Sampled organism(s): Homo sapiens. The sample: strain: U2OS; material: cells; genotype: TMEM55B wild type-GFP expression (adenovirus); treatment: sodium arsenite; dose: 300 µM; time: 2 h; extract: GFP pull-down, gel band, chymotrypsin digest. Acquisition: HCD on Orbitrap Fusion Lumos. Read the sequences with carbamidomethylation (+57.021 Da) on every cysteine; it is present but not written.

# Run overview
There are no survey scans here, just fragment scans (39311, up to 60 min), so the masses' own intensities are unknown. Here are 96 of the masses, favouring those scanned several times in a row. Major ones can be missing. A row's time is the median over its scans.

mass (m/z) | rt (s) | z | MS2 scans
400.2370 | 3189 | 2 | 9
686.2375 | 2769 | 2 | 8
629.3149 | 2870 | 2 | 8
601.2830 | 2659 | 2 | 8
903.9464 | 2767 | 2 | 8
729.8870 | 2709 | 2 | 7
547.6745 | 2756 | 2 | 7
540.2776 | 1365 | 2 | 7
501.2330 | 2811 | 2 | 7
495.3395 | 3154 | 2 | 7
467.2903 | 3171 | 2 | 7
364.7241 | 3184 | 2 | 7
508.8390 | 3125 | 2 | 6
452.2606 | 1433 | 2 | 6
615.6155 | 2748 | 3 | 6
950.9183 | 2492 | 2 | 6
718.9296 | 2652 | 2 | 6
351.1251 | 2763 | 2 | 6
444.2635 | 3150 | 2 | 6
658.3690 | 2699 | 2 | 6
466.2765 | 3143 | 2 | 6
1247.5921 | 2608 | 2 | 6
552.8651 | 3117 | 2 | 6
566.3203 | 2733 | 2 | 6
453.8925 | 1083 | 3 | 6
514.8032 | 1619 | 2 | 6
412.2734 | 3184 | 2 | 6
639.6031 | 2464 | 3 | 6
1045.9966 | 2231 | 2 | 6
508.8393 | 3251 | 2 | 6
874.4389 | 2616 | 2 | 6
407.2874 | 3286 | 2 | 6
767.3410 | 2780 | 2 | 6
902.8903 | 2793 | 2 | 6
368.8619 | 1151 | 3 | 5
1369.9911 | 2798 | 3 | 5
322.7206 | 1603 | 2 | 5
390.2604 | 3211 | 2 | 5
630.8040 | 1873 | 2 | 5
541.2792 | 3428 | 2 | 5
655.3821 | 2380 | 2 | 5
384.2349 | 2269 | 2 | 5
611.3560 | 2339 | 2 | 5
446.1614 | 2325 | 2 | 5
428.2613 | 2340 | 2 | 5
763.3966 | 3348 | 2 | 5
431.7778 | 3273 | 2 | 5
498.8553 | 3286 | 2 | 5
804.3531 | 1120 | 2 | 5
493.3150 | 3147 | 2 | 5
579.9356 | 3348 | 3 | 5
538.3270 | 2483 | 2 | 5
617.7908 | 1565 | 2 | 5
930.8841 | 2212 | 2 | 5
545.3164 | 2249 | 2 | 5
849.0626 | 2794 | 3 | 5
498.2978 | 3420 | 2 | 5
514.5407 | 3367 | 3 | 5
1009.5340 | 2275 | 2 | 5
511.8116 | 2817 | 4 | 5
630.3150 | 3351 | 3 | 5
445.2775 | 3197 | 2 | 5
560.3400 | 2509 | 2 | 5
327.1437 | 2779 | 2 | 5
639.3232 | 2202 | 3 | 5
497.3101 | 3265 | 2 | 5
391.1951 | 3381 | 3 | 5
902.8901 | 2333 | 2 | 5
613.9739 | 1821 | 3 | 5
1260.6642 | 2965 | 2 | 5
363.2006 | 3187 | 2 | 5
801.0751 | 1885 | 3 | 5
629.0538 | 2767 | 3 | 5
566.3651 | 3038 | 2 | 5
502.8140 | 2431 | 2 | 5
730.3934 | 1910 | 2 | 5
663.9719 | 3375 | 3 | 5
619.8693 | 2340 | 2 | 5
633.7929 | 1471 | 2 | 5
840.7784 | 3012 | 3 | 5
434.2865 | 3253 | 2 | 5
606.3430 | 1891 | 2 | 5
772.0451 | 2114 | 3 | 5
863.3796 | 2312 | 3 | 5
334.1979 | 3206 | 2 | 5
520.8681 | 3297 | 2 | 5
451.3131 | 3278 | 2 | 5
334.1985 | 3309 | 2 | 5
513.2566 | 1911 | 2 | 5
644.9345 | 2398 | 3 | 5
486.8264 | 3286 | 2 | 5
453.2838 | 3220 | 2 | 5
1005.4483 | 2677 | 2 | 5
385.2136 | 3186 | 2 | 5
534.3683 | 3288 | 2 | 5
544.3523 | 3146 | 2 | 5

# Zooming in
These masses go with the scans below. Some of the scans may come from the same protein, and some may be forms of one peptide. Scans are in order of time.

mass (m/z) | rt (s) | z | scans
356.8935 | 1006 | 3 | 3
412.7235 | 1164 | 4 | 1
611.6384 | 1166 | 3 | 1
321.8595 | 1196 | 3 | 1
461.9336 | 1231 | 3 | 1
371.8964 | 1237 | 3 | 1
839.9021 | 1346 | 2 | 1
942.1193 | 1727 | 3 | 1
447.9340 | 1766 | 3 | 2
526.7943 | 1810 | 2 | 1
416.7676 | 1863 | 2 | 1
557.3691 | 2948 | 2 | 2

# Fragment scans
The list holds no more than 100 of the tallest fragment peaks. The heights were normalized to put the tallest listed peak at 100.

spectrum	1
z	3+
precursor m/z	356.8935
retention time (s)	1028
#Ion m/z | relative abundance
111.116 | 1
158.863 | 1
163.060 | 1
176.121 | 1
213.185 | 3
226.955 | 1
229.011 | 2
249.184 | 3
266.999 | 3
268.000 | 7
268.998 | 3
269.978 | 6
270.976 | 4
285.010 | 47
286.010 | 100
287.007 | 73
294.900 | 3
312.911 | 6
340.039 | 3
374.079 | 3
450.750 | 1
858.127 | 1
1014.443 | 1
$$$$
Match: no reliable match

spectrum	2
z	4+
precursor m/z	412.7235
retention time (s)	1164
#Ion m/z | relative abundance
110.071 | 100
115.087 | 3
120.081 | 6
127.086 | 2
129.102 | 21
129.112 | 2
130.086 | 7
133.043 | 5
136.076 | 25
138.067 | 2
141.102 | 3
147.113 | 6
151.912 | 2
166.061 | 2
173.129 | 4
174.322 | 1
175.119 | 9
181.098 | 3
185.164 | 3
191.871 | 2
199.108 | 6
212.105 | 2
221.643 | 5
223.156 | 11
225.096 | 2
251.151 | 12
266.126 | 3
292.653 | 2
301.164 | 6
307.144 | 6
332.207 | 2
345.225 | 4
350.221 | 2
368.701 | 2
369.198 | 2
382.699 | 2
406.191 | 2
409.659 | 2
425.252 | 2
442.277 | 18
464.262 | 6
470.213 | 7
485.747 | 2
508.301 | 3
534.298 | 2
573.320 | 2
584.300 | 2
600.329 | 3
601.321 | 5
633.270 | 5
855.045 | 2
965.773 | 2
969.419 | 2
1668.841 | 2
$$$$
Match: KGSPYHTGQLHPAVR [tentative]
Source protein: Receptor-type tyrosine-protein phosphatase U (PTPRU, Q92729), if the peptide is right
Ion assignments:
imm H: 110.071
imm Y: 136.076
y(1): 175.119
y(4)(2+): 221.643
y(3): 345.225
b(8)-NH3(2+): 406.191
y(4)-NH3: 425.252
y(4): 442.277
b(9)-NH3(2+): 470.213
Likely co-fragmented peptide: HLVNHYYCK, charge 3, m/z 411.87; its peaks: y(1) 147.113, b(2) 251.151, y(2) 307.144, b(3) 350.221, b(4) 464.262, b(5) 601.321, y(4) 633.270

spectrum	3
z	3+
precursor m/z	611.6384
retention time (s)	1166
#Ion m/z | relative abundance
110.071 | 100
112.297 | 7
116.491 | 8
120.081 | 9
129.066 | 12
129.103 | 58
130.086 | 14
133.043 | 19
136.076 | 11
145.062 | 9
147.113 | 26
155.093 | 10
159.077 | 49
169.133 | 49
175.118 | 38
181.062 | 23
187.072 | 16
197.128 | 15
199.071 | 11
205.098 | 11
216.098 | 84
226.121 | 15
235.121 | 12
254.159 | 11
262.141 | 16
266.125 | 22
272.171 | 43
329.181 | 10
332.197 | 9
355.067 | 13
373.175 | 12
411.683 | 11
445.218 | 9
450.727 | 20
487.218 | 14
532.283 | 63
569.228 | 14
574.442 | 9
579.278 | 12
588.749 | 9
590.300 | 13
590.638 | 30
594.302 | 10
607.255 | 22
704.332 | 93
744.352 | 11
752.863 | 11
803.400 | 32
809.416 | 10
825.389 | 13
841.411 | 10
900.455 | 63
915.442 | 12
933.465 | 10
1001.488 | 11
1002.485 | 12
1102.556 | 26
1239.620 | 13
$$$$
Match: SQLGAHHTTPVGDGAAGTR [confident]
Source protein: Transmembrane protein 41B (TMEM41B, Q5BJD5)
Ion assignments:
imm H: 110.071
GA internal: 129.066
GT internal: 159.077
PV-CO internal: 169.133
y(1): 175.118
PV internal: 197.128
b(2)-NH3: 199.071
b(2): 216.098
GAH internal: 266.125
b(3): 329.181
y(10)(2+): 450.727
y(6): 532.283
b(6): 594.302
y(8): 704.332
y(16)-NH3(2+): 744.352
y(16)(2+): 752.863
y(9): 803.400
y(17)(2+): 809.416
y(10): 900.455
b(9)-H2O: 915.442
b(9): 933.465
y(11): 1001.488
y(11)+i: 1002.485
y(12): 1102.556
y(13): 1239.620

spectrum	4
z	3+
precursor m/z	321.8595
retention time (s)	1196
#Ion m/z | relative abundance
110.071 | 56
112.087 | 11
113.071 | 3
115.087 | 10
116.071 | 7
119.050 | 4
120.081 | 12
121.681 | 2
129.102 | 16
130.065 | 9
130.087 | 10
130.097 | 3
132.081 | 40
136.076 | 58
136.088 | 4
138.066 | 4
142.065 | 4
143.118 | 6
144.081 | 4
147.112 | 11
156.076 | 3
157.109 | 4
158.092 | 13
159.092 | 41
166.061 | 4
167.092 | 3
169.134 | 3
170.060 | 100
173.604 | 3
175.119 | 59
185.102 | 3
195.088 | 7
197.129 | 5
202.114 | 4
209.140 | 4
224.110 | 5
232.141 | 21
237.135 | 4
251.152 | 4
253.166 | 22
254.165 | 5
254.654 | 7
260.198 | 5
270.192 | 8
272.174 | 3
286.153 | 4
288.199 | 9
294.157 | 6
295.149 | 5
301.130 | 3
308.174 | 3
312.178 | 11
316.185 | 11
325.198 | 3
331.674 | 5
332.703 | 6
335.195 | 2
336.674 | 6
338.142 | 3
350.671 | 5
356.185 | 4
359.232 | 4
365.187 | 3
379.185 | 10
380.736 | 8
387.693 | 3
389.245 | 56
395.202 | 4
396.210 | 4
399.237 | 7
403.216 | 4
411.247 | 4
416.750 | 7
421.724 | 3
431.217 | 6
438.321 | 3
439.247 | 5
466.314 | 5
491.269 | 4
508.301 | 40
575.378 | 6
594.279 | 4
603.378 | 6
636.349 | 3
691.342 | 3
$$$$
Match: WLRPVHR [confident]
Source protein: Lipid droplet-regulating VLDL assembly factor AUP1 (AUP1, Q9Y679)
Ion assignments:
imm H: 110.071
imm R-NH3: 112.087
y(1)-H2O: 157.109
y(1)-NH3: 158.092
imm W: 159.092
y(1): 175.119
y(4)(2+): 254.654
a(2): 272.174
y(2)-NH3: 295.149
y(2): 312.178
precursor-NH3(3+): 316.185
y(5)(2+): 332.703
y(6)-NH3(2+): 380.736
y(6)(2+): 389.245
y(3): 411.247
b(3)-NH3: 439.247
LRPV internal: 466.314
y(4)-NH3: 491.269
y(4): 508.301

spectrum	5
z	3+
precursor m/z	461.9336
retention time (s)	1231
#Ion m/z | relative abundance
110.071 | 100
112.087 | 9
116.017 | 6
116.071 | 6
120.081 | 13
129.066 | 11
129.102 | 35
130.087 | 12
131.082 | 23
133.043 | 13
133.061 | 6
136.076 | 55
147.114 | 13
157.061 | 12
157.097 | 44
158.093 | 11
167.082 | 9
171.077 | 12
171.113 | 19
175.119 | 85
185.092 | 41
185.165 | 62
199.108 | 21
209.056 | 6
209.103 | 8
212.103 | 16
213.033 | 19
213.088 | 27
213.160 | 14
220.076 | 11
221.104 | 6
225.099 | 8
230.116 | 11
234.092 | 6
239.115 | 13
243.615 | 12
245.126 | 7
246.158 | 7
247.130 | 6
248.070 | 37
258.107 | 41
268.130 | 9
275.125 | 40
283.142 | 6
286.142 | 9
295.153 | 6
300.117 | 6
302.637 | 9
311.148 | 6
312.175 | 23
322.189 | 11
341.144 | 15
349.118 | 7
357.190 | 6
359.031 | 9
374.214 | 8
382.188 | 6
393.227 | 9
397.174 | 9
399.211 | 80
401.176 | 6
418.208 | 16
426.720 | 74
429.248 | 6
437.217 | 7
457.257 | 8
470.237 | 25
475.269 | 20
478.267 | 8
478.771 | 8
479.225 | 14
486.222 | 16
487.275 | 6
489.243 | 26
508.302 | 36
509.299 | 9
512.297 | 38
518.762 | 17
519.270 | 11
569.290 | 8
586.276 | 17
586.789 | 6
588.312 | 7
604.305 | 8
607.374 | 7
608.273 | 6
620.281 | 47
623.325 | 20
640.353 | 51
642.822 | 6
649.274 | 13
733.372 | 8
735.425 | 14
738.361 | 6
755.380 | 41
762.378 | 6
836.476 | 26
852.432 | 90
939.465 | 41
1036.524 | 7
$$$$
Match: LVPTHTQVPVHR [confident]
Source protein: Sorting nexin-18 (SNX18, Q96RF0)
Ion assignments:
imm H: 110.071
imm R-NH3: 112.087
y(1)-NH3: 158.093
y(1): 175.119
a(2): 185.165
b(2): 213.160
y(2)-NH3: 295.153
y(2): 312.175
PTHT internal: 437.217
b(9)-H2O(2+): 478.267
b(9)-NH3(2+): 478.771
b(9)(2+): 487.275
y(4): 508.302
y(5): 607.374
y(6): 735.425
y(7): 836.476

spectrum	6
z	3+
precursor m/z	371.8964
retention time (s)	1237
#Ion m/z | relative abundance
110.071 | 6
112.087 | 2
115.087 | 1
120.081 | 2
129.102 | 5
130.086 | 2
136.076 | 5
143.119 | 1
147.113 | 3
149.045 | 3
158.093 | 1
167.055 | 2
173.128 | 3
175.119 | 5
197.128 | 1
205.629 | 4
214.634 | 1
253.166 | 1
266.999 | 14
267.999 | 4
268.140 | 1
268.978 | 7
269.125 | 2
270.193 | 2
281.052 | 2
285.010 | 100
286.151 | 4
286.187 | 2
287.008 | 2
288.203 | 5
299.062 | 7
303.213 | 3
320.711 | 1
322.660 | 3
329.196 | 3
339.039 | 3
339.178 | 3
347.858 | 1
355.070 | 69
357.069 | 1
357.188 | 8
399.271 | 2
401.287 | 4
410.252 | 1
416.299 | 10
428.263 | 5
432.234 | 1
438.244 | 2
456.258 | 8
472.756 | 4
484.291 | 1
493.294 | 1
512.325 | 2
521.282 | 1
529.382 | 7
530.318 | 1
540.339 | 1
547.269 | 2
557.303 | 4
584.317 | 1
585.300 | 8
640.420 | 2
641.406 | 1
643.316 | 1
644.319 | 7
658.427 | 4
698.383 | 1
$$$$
Match: ERAVELLRK [confident]
Source protein: Proteasome subunit beta type-2 (PSMB2, P49721)
Ion assignments:
imm R-NH3: 112.087
y(1)-H2O: 129.102
y(1)-NH3: 130.086
y(1): 147.113
b(2)-H2O: 268.140
b(2)-NH3: 269.125
b(2): 286.151
y(2)-NH3: 286.187
y(2): 303.213
y(5)-H2O(2+): 320.711
a(3): 329.196
b(3)-H2O: 339.178
b(3): 357.188
y(3)-NH3: 399.271
y(3): 416.299
a(4): 428.263
b(4)-H2O: 438.244
b(4): 456.258
b(8)(2+): 484.291
y(4): 529.382
a(5): 557.303
b(5): 585.300
y(5)-H2O: 640.420
y(5): 658.427
b(6): 698.383

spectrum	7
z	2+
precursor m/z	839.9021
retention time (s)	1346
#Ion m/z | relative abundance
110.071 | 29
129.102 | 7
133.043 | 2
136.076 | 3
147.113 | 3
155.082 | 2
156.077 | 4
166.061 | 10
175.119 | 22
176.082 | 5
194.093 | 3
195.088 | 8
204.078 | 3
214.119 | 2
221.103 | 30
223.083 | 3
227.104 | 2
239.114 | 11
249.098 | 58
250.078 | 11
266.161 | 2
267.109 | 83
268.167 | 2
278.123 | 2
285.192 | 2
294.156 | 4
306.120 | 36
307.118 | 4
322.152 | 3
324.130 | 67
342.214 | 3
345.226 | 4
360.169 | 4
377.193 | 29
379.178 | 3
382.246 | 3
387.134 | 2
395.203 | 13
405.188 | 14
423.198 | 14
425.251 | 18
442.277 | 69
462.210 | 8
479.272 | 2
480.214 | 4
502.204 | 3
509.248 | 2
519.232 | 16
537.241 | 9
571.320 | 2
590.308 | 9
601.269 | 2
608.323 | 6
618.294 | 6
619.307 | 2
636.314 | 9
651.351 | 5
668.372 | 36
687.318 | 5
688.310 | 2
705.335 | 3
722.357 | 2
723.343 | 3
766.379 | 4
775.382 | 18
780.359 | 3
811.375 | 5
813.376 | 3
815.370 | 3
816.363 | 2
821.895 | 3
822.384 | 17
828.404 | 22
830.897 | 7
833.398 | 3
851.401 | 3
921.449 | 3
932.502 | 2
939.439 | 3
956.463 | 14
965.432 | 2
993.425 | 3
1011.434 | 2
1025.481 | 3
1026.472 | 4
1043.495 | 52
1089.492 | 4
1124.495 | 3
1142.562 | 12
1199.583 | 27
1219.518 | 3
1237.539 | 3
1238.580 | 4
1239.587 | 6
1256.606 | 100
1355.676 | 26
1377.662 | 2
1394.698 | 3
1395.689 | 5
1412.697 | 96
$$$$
Match: EHGVGGVSQCPEPGLR [confident]
Source protein: 182 kDa tankyrase-1-binding protein (TNKS1BP1, Q9C0C2)
Ion assignments:
imm H: 110.071
imm C(cam): 133.043
PG internal: 155.082
y(1): 175.119
HG internal: 195.088
GVG internal: 214.119
PE internal: 227.104
a(2): 239.114
b(2)-H2O: 249.098
b(2): 267.109
PGL internal: 268.167
HGV internal: 294.156
b(3)-H2O: 306.120
b(3): 324.130
y(3): 345.226
CPE internal: 387.134
a(4): 395.203
b(4)-H2O: 405.188
b(4): 423.198
y(4)-NH3: 425.251
y(4): 442.277
b(5)-H2O: 462.210
a(6): 509.248
b(6)-H2O: 519.232
b(6): 537.241
y(5): 571.320
b(7)-H2O: 618.294
b(7): 636.314
y(6)-NH3: 651.351
y(6): 668.372
b(8)-H2O: 705.335
b(8): 723.343
y(15)-H2O(2+): 766.379
y(15)(2+): 775.382
y(7)-NH3: 811.375
y(7): 828.404
precursor-H2O(2+): 830.897
b(9)-H2O: 833.398
b(9): 851.401
y(8)-NH3: 939.439
y(8): 956.463
b(10)-H2O: 993.425
b(10): 1011.434
y(9)-H2O: 1025.481
y(9)-NH3: 1026.472
y(9): 1043.495
y(10): 1142.562
y(11): 1199.583
b(12)-H2O: 1219.518
b(12): 1237.539
y(12)-NH3: 1239.587
y(12): 1256.606
y(13): 1355.676
y(14)-H2O: 1394.698
y(14): 1412.697

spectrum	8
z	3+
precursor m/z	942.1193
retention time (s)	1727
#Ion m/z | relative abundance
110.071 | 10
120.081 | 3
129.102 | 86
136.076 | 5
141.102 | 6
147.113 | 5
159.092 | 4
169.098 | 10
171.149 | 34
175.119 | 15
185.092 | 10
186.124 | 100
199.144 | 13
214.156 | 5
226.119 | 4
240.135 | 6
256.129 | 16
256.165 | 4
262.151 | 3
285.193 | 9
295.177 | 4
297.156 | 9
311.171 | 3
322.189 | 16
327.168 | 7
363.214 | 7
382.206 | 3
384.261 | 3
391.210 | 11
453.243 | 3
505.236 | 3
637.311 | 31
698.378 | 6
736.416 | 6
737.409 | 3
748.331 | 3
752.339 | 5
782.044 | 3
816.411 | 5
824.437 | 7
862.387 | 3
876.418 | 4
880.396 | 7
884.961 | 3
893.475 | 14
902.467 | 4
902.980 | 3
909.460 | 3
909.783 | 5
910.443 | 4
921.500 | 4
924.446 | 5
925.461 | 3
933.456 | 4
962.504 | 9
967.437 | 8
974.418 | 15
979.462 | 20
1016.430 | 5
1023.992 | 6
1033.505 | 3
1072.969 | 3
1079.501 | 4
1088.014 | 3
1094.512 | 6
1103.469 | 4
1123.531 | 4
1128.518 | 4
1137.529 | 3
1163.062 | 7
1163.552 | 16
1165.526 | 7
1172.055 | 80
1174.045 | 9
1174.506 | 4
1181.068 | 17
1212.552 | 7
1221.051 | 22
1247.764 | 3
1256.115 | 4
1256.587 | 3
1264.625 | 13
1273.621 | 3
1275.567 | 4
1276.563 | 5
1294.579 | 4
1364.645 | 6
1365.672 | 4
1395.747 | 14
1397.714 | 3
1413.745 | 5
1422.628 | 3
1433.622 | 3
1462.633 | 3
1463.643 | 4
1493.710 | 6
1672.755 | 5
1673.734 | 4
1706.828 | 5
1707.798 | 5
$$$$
Match: VVGKPAQLGTQRS[Phospho]QEADVQDWEFR [leaning] or VVGKPAQLGT[Phospho]QRSQEADVQDWEFR [doubtful]
These differ only in where the modification sits.
Source protein: 182 kDa tankyrase-1-binding protein (TNKS1BP1, Q9C0C2)
Ion assignments (top candidate):
imm F: 120.081
imm W: 159.092
a(2): 171.149
y(1): 175.119
b(2): 199.144
y(3)(2+): 226.119
b(3): 256.165
VGK internal: 285.193
PAQ internal: 297.156
y(2): 322.189
b(4): 384.261
y(4): 637.311
y(5): 752.339
y(6)-H2O: 862.387
y(6): 880.396
precursor-H3PO4(3+): 909.460
y(16)-H3PO4(2+): 967.437
y(7): 979.462
y(16)(2+): 1016.430
y(17)-H3PO4(2+): 1023.992
y(17)(2+): 1072.969
y(18)-H3PO4(2+): 1088.014
y(19)-H3PO4(2+): 1123.531
y(9): 1165.526
y(20)-H3PO4(2+): 1172.055
y(20)(2+): 1221.051
y(22)-H3PO4(2+): 1264.625
y(10)-H2O: 1276.563
y(10): 1294.579
y(11): 1422.628

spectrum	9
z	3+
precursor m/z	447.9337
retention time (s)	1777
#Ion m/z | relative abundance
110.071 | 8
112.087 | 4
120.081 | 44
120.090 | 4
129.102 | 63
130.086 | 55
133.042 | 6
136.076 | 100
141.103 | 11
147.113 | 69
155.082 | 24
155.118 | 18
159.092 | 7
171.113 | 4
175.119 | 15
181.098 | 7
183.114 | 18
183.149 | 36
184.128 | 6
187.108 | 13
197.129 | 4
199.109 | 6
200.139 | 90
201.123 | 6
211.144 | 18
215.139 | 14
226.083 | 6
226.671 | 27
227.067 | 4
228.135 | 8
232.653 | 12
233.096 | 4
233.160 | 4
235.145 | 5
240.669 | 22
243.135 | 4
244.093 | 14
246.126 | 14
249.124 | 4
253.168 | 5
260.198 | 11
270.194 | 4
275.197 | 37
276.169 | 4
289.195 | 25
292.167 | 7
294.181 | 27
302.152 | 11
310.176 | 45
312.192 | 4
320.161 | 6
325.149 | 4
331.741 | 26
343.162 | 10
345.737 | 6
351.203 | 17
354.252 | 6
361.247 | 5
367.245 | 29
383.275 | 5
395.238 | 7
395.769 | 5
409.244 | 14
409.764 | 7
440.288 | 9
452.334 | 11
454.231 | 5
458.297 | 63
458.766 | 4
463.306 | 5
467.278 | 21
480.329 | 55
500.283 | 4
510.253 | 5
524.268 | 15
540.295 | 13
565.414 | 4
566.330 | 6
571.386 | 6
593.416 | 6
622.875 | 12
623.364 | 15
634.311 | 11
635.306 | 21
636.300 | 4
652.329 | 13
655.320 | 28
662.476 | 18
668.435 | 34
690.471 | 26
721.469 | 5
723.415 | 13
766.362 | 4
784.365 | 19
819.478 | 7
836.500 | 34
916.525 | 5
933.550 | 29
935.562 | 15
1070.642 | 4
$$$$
Match: LTYLRGIYSKK [tentative] or KLTYLRGIYSK [doubtful] or KLTYLRGISYK [doubtful]
Ion assignments (top candidate):
imm R-NH3: 112.087
y(1)-H2O: 129.102
y(1)-NH3: 130.086
imm Y: 136.076
y(1): 147.113
b(2)-H2O: 197.129
b(2): 215.139
b(7)(2+): 409.244

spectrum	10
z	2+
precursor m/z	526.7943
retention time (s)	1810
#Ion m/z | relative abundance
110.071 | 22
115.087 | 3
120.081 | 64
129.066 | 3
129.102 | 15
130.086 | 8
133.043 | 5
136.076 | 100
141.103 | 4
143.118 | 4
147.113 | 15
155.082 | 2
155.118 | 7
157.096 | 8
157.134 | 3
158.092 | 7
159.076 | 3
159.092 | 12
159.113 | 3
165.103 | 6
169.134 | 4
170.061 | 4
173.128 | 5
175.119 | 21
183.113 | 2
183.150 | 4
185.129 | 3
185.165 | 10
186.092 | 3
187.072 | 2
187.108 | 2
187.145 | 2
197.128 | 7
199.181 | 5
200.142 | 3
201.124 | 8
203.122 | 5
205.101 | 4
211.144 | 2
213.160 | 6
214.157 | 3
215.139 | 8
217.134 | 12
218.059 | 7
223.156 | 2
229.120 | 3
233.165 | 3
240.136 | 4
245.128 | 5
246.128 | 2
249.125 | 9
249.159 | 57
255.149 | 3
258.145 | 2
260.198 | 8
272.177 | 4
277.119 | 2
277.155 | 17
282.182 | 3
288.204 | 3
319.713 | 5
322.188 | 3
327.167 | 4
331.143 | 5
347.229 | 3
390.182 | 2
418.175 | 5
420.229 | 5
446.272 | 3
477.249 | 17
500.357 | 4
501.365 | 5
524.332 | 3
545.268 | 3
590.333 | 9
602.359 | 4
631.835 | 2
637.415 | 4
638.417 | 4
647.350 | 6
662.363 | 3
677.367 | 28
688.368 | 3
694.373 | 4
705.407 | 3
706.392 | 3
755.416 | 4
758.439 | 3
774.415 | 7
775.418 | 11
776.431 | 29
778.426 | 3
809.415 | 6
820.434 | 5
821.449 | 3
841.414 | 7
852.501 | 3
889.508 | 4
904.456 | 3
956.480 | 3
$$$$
Match: YLVSLGCIK [confident]
Source protein: Importin subunit alpha-7 (KPNA6, O60684)
Ion assignments:
y(1)-H2O: 129.102
y(1)-NH3: 130.086
imm C(cam): 133.043
imm Y: 136.076
y(1): 147.113
SLG-H2O internal: 240.136
a(2): 249.159
SLG internal: 258.145
y(2): 260.198
b(2): 277.155
LGC internal: 331.143
SLGC internal: 418.175
y(3): 420.229
y(4): 477.249
y(5): 590.333
y(6): 677.367
y(7): 776.431
y(8): 889.508

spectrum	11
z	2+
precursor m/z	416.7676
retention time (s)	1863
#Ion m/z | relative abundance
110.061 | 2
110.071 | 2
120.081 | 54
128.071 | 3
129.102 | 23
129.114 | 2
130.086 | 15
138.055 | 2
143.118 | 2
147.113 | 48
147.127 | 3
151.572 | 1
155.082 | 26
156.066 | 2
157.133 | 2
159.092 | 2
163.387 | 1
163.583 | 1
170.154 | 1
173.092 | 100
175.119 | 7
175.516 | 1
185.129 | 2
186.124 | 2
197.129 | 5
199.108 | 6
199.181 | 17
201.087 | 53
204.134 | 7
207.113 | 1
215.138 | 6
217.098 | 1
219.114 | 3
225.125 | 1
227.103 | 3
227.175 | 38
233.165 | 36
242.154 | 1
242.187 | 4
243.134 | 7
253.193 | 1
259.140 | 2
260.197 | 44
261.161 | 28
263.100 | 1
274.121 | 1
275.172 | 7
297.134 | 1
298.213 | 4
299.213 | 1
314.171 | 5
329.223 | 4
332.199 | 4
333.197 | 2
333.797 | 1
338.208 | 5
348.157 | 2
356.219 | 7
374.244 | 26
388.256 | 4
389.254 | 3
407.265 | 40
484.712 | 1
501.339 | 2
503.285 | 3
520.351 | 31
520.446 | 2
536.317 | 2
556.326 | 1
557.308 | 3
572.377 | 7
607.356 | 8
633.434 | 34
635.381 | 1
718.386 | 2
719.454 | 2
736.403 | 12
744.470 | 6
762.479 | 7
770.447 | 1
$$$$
Match: IFALLAGK [fairly confident]
Ion assignments:
imm F: 120.081
y(1)-H2O: 129.102
y(1)-NH3: 130.086
y(1): 147.113
y(2)-H2O: 186.124
y(2): 204.134
a(2): 233.165
b(2): 261.161
y(3): 275.172
ALL internal: 298.213
b(3): 332.199
y(4): 388.256
y(5): 501.339
y(6): 572.377
Likely co-fragmented peptide: AEILFLK, charge 2, m/z 417.26; its peaks: b(2) 201.087, y(2) 260.197, b(3) 314.171, y(3) 407.265, y(4) 520.351, y(5) 633.434, y(6) 762.479

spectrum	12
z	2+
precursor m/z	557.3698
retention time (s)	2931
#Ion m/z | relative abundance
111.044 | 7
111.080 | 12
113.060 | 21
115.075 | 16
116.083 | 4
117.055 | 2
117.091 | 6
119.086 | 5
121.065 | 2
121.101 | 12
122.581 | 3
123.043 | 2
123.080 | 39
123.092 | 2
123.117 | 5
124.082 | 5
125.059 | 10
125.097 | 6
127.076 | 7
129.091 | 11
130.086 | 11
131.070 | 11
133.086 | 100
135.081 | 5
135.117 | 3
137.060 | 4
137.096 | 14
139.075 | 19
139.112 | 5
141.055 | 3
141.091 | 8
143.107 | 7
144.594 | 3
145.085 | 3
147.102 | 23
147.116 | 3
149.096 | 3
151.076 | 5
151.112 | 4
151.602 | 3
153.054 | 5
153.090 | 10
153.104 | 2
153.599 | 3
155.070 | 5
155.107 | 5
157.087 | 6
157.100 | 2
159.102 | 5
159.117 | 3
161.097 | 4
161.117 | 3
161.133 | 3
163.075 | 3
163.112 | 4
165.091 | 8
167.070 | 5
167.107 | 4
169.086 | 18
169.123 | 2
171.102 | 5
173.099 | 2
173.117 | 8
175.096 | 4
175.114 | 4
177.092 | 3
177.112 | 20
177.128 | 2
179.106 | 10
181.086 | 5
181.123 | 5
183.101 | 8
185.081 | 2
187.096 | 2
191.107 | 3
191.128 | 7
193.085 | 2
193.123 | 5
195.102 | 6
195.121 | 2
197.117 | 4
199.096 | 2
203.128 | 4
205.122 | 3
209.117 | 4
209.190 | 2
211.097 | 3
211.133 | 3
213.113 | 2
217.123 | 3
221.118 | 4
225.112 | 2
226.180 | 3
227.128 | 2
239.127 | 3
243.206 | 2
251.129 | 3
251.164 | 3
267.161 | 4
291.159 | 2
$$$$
Match: none found

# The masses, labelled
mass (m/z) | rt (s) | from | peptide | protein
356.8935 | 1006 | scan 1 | unassigned | -
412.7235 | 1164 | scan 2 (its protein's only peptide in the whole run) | KGSPYHTGQLHPAVR (uncertain) | PTPRU, if the peptide is right (rests on one peptide)
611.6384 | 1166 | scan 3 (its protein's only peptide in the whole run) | SQLGAHHTTPVGDGAAGTR | TMEM41B (rests on one peptide)
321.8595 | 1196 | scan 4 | WLRPVHR | AUP1
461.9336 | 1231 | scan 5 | LVPTHTQVPVHR | SNX18
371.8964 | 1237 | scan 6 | ERAVELLRK | PSMB2
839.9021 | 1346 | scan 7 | EHGVGGVSQCPEPGLR | TNKS1BP1
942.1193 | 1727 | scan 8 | VVGKPAQLGTQRS[Phospho]QEADVQDWEFR (site uncertain) | TNKS1BP1
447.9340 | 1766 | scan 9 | LTYLRGIYSKK (only a guess) | -
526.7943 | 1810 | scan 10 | YLVSLGCIK | KPNA6
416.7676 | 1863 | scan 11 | IFALLAGK | -
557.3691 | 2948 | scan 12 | unassigned | -

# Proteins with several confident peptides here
- Scans 7 and 8: 2 peptides of 182 kDa tankyrase-1-binding protein (TNKS1BP1, Q9C0C2). These scans cover residues 824-847 and 1364-1379 of its 1729 residues.